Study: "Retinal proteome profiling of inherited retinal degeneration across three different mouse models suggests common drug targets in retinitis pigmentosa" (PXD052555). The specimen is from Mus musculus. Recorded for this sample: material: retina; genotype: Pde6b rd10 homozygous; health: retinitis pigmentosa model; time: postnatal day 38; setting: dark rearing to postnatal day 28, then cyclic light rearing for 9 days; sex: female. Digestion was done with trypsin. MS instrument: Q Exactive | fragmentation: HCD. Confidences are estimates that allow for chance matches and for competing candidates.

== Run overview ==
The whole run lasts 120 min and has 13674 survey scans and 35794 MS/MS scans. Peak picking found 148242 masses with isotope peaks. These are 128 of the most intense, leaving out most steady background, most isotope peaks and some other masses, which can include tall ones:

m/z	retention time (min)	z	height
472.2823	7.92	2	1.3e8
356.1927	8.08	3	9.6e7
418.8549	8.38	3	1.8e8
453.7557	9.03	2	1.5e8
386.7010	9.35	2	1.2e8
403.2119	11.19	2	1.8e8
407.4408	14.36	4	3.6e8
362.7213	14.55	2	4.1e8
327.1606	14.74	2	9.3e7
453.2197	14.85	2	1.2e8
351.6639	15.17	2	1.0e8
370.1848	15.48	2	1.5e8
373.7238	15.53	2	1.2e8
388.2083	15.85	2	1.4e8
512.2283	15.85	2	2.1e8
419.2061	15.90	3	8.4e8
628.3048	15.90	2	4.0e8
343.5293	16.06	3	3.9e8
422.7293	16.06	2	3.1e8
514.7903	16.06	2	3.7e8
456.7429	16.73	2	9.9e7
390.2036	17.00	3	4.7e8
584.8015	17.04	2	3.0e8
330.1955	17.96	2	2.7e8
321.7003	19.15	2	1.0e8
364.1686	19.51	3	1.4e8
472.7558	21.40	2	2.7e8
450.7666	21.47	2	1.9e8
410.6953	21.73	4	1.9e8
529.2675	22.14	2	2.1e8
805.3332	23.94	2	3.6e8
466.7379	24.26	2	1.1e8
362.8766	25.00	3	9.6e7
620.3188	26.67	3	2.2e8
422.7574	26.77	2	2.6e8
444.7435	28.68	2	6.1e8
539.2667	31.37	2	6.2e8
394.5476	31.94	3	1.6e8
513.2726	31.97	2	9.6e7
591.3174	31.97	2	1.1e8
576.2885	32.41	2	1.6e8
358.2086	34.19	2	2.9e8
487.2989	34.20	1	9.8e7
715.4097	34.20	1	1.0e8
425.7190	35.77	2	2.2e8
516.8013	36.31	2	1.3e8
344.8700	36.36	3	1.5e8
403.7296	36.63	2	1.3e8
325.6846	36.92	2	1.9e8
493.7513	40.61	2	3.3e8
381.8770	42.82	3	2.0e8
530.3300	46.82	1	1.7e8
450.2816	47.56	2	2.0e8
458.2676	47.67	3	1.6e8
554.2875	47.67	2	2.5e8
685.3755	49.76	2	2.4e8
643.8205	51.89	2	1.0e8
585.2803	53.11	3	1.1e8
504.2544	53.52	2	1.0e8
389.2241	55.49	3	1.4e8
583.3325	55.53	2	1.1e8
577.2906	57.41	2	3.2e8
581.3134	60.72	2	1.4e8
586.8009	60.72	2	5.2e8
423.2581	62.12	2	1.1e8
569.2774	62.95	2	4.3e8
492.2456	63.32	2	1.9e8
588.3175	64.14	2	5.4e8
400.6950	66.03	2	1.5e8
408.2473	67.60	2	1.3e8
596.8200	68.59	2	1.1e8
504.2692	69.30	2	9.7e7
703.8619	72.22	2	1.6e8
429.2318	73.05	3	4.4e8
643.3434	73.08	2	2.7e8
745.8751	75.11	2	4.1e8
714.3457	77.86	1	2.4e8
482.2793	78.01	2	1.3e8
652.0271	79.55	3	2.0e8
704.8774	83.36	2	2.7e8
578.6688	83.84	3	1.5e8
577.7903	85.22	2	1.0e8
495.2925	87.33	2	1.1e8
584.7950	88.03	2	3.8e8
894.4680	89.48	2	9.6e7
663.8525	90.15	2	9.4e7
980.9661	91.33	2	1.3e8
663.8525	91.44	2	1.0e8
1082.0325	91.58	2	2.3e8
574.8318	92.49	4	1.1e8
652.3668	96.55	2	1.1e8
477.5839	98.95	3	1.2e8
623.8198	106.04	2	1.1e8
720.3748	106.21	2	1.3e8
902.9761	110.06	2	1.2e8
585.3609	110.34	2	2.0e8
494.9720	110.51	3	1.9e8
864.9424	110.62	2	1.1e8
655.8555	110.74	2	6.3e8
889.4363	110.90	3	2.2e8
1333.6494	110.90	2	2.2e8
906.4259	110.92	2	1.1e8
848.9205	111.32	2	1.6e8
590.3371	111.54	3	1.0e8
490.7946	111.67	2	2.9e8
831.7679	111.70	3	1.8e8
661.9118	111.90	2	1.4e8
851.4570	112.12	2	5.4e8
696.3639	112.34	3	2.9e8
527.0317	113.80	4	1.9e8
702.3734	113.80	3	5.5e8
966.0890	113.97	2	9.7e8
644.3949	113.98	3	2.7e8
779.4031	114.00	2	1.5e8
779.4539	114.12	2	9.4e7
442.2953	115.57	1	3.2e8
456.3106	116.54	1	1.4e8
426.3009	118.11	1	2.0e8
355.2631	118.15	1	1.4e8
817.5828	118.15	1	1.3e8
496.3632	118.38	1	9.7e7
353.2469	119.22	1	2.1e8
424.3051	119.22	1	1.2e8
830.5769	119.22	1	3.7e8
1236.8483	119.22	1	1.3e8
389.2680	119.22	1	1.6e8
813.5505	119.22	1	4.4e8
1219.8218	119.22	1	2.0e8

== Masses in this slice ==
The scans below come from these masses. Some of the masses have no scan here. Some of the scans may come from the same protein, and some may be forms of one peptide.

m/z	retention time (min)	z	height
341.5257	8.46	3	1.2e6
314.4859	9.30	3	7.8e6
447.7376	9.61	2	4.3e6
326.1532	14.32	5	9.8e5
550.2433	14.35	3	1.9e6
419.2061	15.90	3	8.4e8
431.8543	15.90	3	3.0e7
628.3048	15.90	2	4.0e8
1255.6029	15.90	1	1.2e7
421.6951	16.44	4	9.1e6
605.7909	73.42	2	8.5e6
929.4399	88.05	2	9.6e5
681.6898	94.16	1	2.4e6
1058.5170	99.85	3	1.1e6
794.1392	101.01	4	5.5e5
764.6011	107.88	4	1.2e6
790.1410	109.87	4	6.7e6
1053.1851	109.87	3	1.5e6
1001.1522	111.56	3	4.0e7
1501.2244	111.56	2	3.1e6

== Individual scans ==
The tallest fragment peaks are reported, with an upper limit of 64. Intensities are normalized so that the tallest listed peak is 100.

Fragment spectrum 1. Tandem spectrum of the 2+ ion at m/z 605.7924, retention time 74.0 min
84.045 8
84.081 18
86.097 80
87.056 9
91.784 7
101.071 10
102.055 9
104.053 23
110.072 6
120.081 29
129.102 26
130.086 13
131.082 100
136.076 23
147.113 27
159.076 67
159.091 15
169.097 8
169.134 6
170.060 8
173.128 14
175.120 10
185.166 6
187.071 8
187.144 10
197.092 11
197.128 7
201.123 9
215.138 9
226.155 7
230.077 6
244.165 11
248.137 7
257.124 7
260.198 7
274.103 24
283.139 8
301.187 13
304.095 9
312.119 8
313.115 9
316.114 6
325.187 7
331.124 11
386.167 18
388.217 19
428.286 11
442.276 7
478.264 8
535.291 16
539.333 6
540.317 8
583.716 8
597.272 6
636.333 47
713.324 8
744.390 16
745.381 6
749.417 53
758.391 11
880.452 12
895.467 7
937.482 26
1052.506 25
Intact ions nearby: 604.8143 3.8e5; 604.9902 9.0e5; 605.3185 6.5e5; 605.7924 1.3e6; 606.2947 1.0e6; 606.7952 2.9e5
Ions assigned:
84.081	immonium K-NH3
86.097	immonium L/I
104.053	immonium M
120.081	immonium F
129.102	y1-H2O
130.086	y1-NH3
131.082	a2
147.113	y1
159.076	b2
187.071	internal AD
187.144	internal LT-CO
197.128	internal LT-H2O
215.138	internal LT
226.155	y2-H2O
244.165	y2
274.103	b3
301.187	y3
304.095	internal DGM
313.115	b4-H2O
331.124	b4
388.217	y4
535.291	y5
597.272	precursor-NH3^2
636.333	y6
749.417	y7
880.452	y8
937.482	y9
1052.506	y10
Sequence: SADGMLTFSGPK (99%)
Source protein: Alpha-crystallin A chain (Cryaa, P24622)

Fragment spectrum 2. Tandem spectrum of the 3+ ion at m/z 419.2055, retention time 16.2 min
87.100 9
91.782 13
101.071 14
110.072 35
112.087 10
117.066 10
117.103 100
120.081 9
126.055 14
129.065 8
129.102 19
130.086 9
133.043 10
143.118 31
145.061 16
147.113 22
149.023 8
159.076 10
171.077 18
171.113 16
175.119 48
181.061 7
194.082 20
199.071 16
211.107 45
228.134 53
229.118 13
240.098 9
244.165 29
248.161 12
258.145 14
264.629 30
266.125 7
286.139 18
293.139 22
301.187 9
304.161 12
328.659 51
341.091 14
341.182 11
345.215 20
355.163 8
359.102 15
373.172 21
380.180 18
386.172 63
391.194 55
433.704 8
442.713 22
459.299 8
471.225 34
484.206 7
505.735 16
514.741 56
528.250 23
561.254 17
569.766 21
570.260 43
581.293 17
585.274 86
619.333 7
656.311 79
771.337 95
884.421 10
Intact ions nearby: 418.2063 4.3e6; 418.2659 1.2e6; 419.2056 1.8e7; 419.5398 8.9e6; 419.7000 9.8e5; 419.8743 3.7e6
Ions assigned:
101.071	immonium Q
110.072	immonium H
112.087	immonium R-NH3
117.066	internal SG-CO
129.065	internal AG
143.118	internal GL-CO
145.061	internal SG
171.113	internal GL
175.119	y1
211.107	b2-NH3
228.134	b2
229.118	internal LD
258.145	internal SGL
264.629	y4^2
266.125	internal AGH
286.139	internal GLD
293.139	y5^2
304.161	y2
328.659	y6^2
355.163	b4-NH3
373.172	internal SGLD
386.172	y7^2
391.194	y3
433.704	y8-H2O^2
442.713	y8^2
471.225	y9^2
505.735	y10-H2O^2
514.741	y10^2
528.250	y4
569.766	y11-H2O^2
570.260	y11-NH3^2
585.274	y5
656.311	y6
771.337	y7
884.421	y8
Sequence: VQSGLDAGHSER (99%)
Source protein: Alpha-crystallin A chain (Cryaa, P24622)

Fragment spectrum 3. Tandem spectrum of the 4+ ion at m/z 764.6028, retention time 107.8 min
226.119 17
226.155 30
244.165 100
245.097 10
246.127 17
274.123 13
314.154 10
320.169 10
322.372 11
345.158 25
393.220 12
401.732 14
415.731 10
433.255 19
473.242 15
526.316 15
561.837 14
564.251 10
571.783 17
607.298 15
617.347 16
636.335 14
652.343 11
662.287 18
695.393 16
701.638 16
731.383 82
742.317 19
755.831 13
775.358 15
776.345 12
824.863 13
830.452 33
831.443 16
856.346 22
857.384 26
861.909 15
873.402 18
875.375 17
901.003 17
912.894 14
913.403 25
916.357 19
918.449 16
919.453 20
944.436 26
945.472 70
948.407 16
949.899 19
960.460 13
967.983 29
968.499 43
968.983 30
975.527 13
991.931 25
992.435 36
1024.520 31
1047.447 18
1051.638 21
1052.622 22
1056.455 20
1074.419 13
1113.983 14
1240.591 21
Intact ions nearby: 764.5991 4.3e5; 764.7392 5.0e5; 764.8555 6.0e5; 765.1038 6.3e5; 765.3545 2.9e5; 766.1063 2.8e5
Ions assigned:
226.155	y2-H2O
244.165	y2
320.169	b2
415.731	b7^2
433.255	b3
473.242	b8^2
571.783	b10-H2O^2
607.298	b11-H2O^2
617.347	b5
636.335	y6
731.383	b6
830.452	b7
856.346	y16^2
912.894	y17^2
913.403	y17^2 13C
945.472	b8
948.407	y18^2
991.931	y19^2
992.435	y19^2 13C
1047.447	y20-NH3^2
Sequence: YRLPSNVDQSALSC(cam)SLSADGM(ox)LTFSGPK with a potassium ion in place of a proton (+37.956 Da); the site is not settled (40%); alternatively anything else (60%)
Source protein: Alpha-crystallin A chain (Cryaa, P24622), if the peptide is right

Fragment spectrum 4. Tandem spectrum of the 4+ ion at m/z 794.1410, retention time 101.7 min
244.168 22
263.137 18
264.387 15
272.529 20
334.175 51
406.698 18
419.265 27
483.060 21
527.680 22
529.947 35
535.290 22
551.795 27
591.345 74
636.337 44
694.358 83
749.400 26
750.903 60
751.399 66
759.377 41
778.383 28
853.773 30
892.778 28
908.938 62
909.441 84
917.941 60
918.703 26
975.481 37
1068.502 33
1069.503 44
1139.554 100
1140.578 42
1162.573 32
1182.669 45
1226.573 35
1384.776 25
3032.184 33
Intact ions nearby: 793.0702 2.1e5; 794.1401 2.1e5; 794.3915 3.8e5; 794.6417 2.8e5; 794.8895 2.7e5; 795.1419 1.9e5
Relative to scan 1, this peptide measures about 1962.96 Da heavier. Recurring here: that scan's y2, y5 and y6.
Ions assigned:
244.168	y2
529.947	b14^3
535.290	y5
636.337	y6
694.358	b12^2
750.903	b13^2
751.399	b13^2 13C
908.938	b16-H2O^2
909.441	b16-NH3^2
917.941	b16^2
1068.502	y10
1069.503	y10 13C
1139.554	y11
1162.573	y12-CH4SO
1226.573	y12
Sequence: RYRLPSNVDQSALSC(cam)SLSADGM(ox)LTFSGPK (90%)
Source protein: Alpha-crystallin A chain (Cryaa, P24622)

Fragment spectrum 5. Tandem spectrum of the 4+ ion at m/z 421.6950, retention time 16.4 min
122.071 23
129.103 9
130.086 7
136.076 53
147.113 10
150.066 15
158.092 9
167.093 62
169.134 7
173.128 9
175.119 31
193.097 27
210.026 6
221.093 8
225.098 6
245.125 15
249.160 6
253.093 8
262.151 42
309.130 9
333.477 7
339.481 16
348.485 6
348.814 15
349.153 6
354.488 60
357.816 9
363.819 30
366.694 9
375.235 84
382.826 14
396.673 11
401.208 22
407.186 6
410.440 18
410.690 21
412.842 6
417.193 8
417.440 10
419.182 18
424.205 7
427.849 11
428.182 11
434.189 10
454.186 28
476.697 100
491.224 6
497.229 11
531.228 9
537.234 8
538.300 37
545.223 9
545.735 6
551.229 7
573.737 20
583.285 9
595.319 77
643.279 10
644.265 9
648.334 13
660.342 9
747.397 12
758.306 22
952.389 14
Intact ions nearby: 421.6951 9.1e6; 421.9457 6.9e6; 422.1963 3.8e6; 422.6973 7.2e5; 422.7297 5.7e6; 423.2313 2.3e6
Ions assigned:
136.076	immonium Y
158.092	y1-NH3
167.093	a1
175.119	y1
193.097	internal GY-CO
221.093	internal GY
225.098	internal DH-CO
245.125	y2-NH3
253.093	internal DH
262.151	y2
309.130	b2
363.819	b8^3
366.694	y6^2
375.235	y3
382.826	b9^3
417.193	precursor-H2O^4
417.440	precursor-NH3^4
419.182	b6^2
424.205	y7^2
476.697	b7^2
497.229	y12^3
537.234	y9-NH3^2
538.300	y4
545.223	b8^2
573.737	b9^2
595.319	y5
952.389	b7
Sequence: (cam)-HNERQDDHGYISR (60%); alternatively H(cam)NERQDDHGYISR (25%); alternatively anything else (15%)
These differ only in where the modification sits.
Source protein: Alpha-crystallin A chain (Cryaa, P24622)

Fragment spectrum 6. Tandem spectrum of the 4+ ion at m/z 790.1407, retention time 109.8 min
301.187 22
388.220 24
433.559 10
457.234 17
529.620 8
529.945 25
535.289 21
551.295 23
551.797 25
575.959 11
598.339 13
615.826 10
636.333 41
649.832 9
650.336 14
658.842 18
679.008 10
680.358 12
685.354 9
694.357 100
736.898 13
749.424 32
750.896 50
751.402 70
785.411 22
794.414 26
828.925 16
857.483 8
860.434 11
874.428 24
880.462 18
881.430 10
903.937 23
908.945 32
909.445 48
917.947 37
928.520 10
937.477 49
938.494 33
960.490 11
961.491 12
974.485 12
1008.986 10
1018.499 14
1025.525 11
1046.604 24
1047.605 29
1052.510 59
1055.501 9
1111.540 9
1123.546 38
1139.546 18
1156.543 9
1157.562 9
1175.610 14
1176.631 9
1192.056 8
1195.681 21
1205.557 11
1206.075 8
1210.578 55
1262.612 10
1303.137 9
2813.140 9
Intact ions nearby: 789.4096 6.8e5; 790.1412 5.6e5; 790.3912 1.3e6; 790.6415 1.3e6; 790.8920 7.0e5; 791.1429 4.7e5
Against scan 4, the neutral mass is about 16.00 Da lighter. The peaks in common include that scan's b12^2, b13^2, b14^3, b16^2, y5 and y6. Shifted by that mass: scan 4's y10 to 1052.510, y11 to 1123.546, y12 to 1210.578.
Ions assigned:
301.187	y3
388.220	y4
529.945	b14^3
535.289	y5
551.295	b9^2
551.797	b9^2 13C
636.333	y6
649.832	b11-H2O^2
650.336	b11-NH3^2
658.842	b11^2
679.008	b18^3
685.354	b12-H2O^2
694.357	b12^2
749.424	y7
750.896	b13^2
751.402	b13^2 13C
785.411	b14-H2O^2
794.414	b14^2
874.428	b15^2
880.462	y8
908.945	b16-H2O^2
909.445	b16-NH3^2
917.947	b16^2
937.477	y9
974.485	b17^2
1008.986	b18-H2O^2
1052.510	y10
1123.546	y11
1139.546	b21^2
1210.578	y12
1303.137	b24-H2O^2
Sequence: RYRLPSNVDQSALSC(cam)SLSADGMLTFSGPK (99%)
Source protein: Alpha-crystallin A chain (Cryaa, P24622)

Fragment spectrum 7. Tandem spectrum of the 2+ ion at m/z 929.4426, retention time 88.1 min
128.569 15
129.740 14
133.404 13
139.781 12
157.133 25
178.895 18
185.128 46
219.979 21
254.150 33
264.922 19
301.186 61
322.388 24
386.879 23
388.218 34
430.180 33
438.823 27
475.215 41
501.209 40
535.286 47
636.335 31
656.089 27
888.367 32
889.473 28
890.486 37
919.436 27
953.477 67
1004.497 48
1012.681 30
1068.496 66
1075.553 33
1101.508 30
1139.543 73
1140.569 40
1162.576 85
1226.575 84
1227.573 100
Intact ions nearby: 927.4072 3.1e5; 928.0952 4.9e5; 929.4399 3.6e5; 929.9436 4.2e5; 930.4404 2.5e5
Relative to scan 4, the neutral mass is about 1315.66 Da lighter. The peaks in common include scan 4's y5, y6, y10, y11 and y12.
Ions assigned:
157.133	a2
185.128	b2
254.150	b3-H2O
301.186	y3
388.218	y4
501.209	b5-H2O
535.286	y5
636.335	y6
889.473	y9-CH4SO
953.477	y9
1068.496	y10
1139.543	y11
1162.576	y12-CH4SO
1226.575	y12
1227.573	y12 13C
Sequence: ALSC(cam)SLSADGM(ox)LTFSGPK (99%)
Source protein: Alpha-crystallin A chain (Cryaa, P24622)

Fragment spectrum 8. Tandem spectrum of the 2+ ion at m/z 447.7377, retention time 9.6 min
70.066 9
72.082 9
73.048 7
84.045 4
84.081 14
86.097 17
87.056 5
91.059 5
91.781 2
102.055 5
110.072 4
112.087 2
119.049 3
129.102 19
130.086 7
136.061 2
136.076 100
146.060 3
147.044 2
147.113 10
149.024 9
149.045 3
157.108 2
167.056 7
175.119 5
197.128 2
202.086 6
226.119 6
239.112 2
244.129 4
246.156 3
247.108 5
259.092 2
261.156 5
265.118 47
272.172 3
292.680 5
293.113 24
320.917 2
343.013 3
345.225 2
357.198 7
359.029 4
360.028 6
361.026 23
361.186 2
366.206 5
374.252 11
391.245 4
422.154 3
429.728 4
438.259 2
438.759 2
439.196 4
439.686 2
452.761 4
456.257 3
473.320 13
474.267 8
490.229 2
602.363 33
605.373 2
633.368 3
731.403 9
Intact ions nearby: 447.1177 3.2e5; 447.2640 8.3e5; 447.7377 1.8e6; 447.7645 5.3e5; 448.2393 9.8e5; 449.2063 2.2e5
Ions assigned:
72.082	immonium V
84.045	immonium E-H2O
84.081	immonium K-NH3
102.055	immonium E
112.087	immonium R-NH3
129.102	y1-H2O
130.086	y1-NH3
136.076	immonium Y
147.113	y1
259.092	internal EE
265.118	a2
292.680	y5-H2O^2
293.113	b2
357.198	y6-H2O^2
366.206	y6^2
374.252	y3
422.154	b3
456.257	internal EVAR
473.320	y4
602.363	y5
731.403	y6
Sequence: YEEVARK (98%)
Source protein: Tropomyosin alpha-1 chain (Tpm1, P58771) (or a close relative)

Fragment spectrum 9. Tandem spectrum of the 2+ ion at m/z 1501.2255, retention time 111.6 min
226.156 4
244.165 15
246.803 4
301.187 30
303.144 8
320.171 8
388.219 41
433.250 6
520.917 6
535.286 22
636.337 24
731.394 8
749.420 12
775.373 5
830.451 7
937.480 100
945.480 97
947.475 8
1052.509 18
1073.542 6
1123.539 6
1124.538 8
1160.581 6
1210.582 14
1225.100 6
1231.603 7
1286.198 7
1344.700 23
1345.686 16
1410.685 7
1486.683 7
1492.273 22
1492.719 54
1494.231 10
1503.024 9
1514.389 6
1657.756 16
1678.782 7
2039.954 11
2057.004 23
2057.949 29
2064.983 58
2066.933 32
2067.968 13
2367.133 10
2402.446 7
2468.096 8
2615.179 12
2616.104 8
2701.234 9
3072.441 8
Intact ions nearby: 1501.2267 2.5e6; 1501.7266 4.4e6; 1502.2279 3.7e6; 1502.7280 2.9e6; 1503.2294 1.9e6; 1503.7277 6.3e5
Relative to scan 6, the neutral mass is about 156.10 Da lighter. Shared peaks include scan 6's y4, y5, y6, y7, y9, y10, y11 and y12.
Ions assigned:
226.156	y2-H2O
244.165	y2
301.187	y3
303.144	b2-NH3
320.171	b2
388.219	y4
433.250	b3
535.286	y5
636.337	y6
731.394	b6
749.420	y7
830.451	b7
937.480	y9
945.480	b8
1052.509	y10
1073.542	b9
1123.539	y11
1124.538	y11 13C
1160.581	b10
1210.582	y12
1225.100	b23-H2O^2
1231.603	b11
1344.700	b12
1410.685	y14
1492.719	precursor-NH3^2
1657.756	y16
1678.782	b15
2039.954	y20-NH3
2057.004	y20
2064.983	b19
2367.133	y23-H2O
2701.234	b25
Sequence: YRLPSNVDQSALSC(cam)SLSADGMLTFSGPK (99%)
Source protein: Alpha-crystallin A chain (Cryaa, P24622)

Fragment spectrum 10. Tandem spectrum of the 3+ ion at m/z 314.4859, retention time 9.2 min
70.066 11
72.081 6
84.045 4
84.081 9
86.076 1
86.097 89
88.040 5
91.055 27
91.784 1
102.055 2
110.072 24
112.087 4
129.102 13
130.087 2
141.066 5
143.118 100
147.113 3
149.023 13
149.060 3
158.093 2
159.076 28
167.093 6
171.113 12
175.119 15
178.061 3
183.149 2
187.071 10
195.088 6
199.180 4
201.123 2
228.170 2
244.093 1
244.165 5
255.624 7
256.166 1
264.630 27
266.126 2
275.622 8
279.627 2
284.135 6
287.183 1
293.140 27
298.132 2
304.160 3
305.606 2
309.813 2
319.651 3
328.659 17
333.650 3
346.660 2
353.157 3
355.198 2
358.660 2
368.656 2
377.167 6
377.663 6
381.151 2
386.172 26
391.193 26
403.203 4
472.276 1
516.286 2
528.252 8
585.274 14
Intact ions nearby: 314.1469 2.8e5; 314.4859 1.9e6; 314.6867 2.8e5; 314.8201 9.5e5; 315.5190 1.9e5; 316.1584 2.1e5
Relative to scan 2, this peptide measures about 314.16 Da lighter. Shared peaks include that scan's y2, y3, y4, y4^2, y5, y5^2, y6^2 and y7^2.
Ions assigned:
84.045	immonium E-H2O
86.097	immonium L/I
88.040	immonium D
102.055	immonium E
110.072	immonium H
112.087	immonium R-NH3
143.118	a2
158.093	y1-NH3
159.076	internal DA-CO
167.093	internal GH-CO
171.113	b2
175.119	y1
187.071	internal DA
195.088	internal GH
244.093	internal DAG
255.624	y4-H2O^2
264.630	y4^2
266.126	internal AGH
284.135	y5-H2O^2
293.140	y5^2
304.160	y2
319.651	b7^2
328.659	y6^2
353.157	internal AGHS
377.167	y7-H2O^2
377.663	y7-NH3^2
381.151	internal DAGH
386.172	y7^2
391.193	y3
528.252	y4
585.274	y5
Sequence: GLDAGHSER (99%)
Source protein: Alpha-crystallin A chain (Cryaa, P24622)

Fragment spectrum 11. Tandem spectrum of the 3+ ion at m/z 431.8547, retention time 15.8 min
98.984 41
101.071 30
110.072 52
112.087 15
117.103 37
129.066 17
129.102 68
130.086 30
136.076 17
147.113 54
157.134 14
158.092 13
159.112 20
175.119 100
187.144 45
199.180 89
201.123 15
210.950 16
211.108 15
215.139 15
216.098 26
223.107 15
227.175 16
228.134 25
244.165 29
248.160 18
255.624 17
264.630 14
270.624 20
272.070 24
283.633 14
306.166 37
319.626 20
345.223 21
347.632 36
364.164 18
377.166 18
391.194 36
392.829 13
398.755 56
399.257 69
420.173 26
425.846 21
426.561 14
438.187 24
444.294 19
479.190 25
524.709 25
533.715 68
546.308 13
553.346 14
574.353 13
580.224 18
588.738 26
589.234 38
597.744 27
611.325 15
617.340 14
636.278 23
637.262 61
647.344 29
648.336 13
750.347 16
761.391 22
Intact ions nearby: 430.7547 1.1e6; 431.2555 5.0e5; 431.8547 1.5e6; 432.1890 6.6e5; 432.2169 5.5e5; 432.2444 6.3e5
Ions assigned:
101.071	immonium Q
110.072	immonium H
112.087	immonium R-NH3
158.092	y1-NH3
175.119	y1
211.108	b2-NH3
228.134	b2
255.624	y4-H2O^2
264.630	y4^2
391.194	y3
524.709	y10-H2O^2
533.715	y10^2
588.738	y11-H2O^2
589.234	y11-NH3^2
597.744	y11^2
Sequence: VQSGLDAGHSER, carrying a calcium ion in place of two protons (+37.947 Da) at an undetermined site (40%); alternatively anything else (60%)
Source protein: Alpha-crystallin A chain (Cryaa, P24622), if the peptide is right

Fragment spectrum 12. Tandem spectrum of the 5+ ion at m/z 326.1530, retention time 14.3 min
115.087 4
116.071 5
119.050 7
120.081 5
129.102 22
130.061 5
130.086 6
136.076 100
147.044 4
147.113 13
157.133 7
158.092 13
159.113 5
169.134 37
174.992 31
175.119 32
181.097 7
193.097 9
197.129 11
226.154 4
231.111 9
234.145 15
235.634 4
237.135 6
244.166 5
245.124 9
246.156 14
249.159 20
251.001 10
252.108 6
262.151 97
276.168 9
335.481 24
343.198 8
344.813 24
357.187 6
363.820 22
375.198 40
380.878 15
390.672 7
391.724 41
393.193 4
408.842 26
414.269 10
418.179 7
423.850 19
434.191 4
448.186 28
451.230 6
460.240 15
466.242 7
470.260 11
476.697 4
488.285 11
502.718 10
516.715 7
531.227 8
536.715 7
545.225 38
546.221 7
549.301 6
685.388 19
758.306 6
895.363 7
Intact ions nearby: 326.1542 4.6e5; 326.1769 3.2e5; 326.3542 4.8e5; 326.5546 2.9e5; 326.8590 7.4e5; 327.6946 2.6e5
Ions assigned:
136.076	immonium Y
158.092	y1-NH3
175.119	y1
245.124	y2-NH3
252.108	b2
262.151	y2
344.813	b8^3
363.820	b9^3
390.672	b6^2
418.179	b10^3
448.186	b7^2
516.715	b8^2
536.715	b9-NH3^2
545.225	b9^2
895.363	b7
Sequence: HNERQDDHGYISR (99%)
Source protein: Alpha-crystallin A chain (Cryaa, P24622)

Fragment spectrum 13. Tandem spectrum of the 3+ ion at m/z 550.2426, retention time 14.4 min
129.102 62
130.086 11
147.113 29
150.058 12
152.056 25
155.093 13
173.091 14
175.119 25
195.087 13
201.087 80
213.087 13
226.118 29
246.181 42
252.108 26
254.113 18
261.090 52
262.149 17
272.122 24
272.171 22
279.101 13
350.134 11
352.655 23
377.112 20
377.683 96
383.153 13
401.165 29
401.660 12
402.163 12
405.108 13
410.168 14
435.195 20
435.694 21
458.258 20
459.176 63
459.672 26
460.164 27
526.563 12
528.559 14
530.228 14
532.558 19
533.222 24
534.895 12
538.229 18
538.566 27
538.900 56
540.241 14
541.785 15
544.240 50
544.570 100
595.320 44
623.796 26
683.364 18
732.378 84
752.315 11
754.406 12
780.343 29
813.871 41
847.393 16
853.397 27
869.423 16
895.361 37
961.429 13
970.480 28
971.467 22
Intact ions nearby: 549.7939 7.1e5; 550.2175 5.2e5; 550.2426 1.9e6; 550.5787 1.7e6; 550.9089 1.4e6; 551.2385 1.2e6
Relative to scan 12, the neutral mass is about 21.98 Da heavier. Shared peaks include scan 12's b2, y1 and y2. Shifted by that mass, divided by the ion's charge: scan 12's b6^2 to 401.660, b7^2 to 459.176.
Ions assigned:
175.119	y1
252.108	b2
262.149	y2
401.660	b6^2
402.163	b6^2 13C
459.176	b7^2
544.240	precursor-H2O^3
544.570	precursor-NH3^3
595.320	y5
623.796	y10^2
732.378	y6
847.393	y7
Sequence: HNERQDDHGYISR + a sodium ion in place of a proton (+21.982 Da) (site open) (90%)
Source protein: Alpha-crystallin A chain (Cryaa, P24622)

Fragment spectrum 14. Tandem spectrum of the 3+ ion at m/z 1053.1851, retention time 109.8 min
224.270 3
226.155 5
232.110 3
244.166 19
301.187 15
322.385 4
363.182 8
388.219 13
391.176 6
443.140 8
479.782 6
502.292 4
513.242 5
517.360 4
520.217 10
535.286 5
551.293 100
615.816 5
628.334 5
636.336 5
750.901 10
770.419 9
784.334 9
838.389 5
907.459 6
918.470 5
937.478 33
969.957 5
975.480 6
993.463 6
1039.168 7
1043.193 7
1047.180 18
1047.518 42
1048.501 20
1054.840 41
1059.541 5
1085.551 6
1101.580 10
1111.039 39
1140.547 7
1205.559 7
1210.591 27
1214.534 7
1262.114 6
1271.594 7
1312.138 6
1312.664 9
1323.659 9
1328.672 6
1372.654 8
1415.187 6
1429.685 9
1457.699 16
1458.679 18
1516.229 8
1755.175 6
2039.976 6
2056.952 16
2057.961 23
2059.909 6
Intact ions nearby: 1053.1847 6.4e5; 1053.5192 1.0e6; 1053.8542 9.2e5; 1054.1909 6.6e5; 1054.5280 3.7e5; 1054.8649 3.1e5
Same neutral mass as scan 6, at another charge and at about the same time. Recurring here: scan 6's b9^2, b13^2, y3, y4, y5, y6 and y9.
Ions assigned:
226.155	y2-H2O
244.166	y2
301.187	y3
388.219	y4
535.286	y5
551.293	b9^2
636.336	y6
750.901	b13^2
937.478	y9
1047.180	precursor-H2O^3
1047.518	precursor-NH3^3
1101.580	b9
1111.039	b20^2
1312.138	b24^2
1323.659	y13
1457.699	b27^2
2056.952	y20
2057.961	y20 13C
Sequence: RYRLPSNVDQSALSC(cam)SLSADGMLTFSGPK (90%)
Source protein: Alpha-crystallin A chain (Cryaa, P24622)

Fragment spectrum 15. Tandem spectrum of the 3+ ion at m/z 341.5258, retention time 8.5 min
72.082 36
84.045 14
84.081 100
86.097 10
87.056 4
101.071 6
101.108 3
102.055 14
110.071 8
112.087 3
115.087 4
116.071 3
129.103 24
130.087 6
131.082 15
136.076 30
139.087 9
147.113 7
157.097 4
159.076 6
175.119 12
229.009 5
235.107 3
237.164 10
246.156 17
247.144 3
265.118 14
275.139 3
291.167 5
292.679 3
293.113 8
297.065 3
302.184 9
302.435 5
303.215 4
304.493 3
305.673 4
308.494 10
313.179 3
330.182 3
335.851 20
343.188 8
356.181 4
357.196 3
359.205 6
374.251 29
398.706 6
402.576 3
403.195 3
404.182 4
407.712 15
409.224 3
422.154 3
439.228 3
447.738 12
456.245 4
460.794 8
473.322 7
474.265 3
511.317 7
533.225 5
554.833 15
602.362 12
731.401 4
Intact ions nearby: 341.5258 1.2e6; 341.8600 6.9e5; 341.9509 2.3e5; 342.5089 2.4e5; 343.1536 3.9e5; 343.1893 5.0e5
Relative to scan 8, the neutral mass is about 128.09 Da heavier. The peaks in common include that scan's y1, y3, y4, y5 and y6.
Ions assigned:
72.082	immonium V
84.045	immonium E-H2O
84.081	immonium K-NH3
101.108	a1
102.055	immonium E
112.087	immonium R-NH3
129.103	y1-H2O
130.087	y1-NH3
136.076	immonium Y
147.113	y1
237.164	y4^2
275.139	b2-NH3
292.679	y5-H2O^2
303.215	y2
335.851	precursor-NH3^3
374.251	y3
403.195	b3-H2O
404.182	b3-NH3
422.154	internal YEE
439.228	y7-NH3^2
447.738	y7^2
473.322	y4
533.225	b4-NH3
602.362	y5
731.401	y6
Sequence: KYEEVARK (99%)
Source protein: Tropomyosin alpha-1 chain (Tpm1, P58771) (or a close relative)

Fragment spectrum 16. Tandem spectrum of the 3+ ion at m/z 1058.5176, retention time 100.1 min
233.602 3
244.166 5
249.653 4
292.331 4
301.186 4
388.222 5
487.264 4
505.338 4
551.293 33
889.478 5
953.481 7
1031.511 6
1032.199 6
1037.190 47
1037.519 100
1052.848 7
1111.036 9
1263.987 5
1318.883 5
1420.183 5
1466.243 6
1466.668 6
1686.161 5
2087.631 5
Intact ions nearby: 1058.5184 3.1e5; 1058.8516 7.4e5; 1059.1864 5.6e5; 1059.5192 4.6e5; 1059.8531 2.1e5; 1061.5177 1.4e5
Against scan 6, the neutral mass is about 16.00 Da heavier. Recurring here: that scan's b9^2, y3 and y4. Moved by the same mass: scan 6's y9 to 953.481.
Ions assigned:
244.166	y2
301.186	y3
388.222	y4
551.293	b9^2
889.478	y9-CH4SO
953.481	y9
1037.190	precursor-CH4SO^3
1037.519	precursor-CH4SO^3 13C
1052.848	precursor-NH3^3
1111.036	b20^2
Sequence: RYRLPSNVDQSALSC(cam)SLSADGM(ox)LTFSGPK (60%); alternatively anything else (40%)
Source protein: Alpha-crystallin A chain (Cryaa, P24622), if the peptide is right

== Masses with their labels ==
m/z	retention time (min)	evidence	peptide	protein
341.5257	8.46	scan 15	KYEEVARK	Tpm1 (or a close relative)
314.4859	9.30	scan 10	GLDAGHSER	Cryaa
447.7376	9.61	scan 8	YEEVARK	Tpm1 (or a close relative)
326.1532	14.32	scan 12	HNERQDDHGYISR	Cryaa
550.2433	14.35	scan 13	HNERQDDHGYISR, carrying a sodium ion in place of a proton (+21.982 Da) at an undetermined site	Cryaa
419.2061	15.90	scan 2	VQSGLDAGHSER	Cryaa
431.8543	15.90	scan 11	VQSGLDAGHSER with a calcium ion in place of two protons (+37.947 Da) (unlocalised) (only a guess)	Cryaa, if the peptide is right
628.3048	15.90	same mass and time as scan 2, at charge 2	VQSGLDAGHSER	Cryaa
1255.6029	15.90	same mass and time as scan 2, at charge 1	VQSGLDAGHSER	Cryaa
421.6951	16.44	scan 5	(cam)-HNERQDDHGYISR (site uncertain)	Cryaa
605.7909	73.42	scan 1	SADGMLTFSGPK	Cryaa
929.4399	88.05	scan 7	ALSC(cam)SLSADGM(ox)LTFSGPK	Cryaa
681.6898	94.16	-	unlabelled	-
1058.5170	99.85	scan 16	RYRLPSNVDQSALSC(cam)SLSADGM(ox)LTFSGPK (uncertain)	Cryaa, if the peptide is right
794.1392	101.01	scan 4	RYRLPSNVDQSALSC(cam)SLSADGM(ox)LTFSGPK	Cryaa
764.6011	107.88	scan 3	YRLPSNVDQSALSC(cam)SLSADGM(ox)LTFSGPK, carrying a potassium ion in place of a proton (+37.956 Da) at an undetermined site (only a guess)	Cryaa, if the peptide is right
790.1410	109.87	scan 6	RYRLPSNVDQSALSC(cam)SLSADGMLTFSGPK	Cryaa
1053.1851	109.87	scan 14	RYRLPSNVDQSALSC(cam)SLSADGMLTFSGPK	Cryaa
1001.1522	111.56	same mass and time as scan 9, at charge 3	YRLPSNVDQSALSC(cam)SLSADGMLTFSGPK	Cryaa
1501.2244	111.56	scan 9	YRLPSNVDQSALSC(cam)SLSADGMLTFSGPK	Cryaa

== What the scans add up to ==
- Scans 1, 2, 4, 5, 6, 7, 9, 10, 12, 13 and 14: 7 peptides of Alpha-crystallin A chain (Cryaa, P24622). These scans cover residues 123-135 and 140-180 of its 196 residues. Scans 3, 11 and 16 may belong here too.
- Scans 8 and 15: 2 peptides of Tropomyosin alpha-1 chain (Tpm1, P58771). These scans cover residues 161-168 of its 284 residues. Each could also come from a close relative.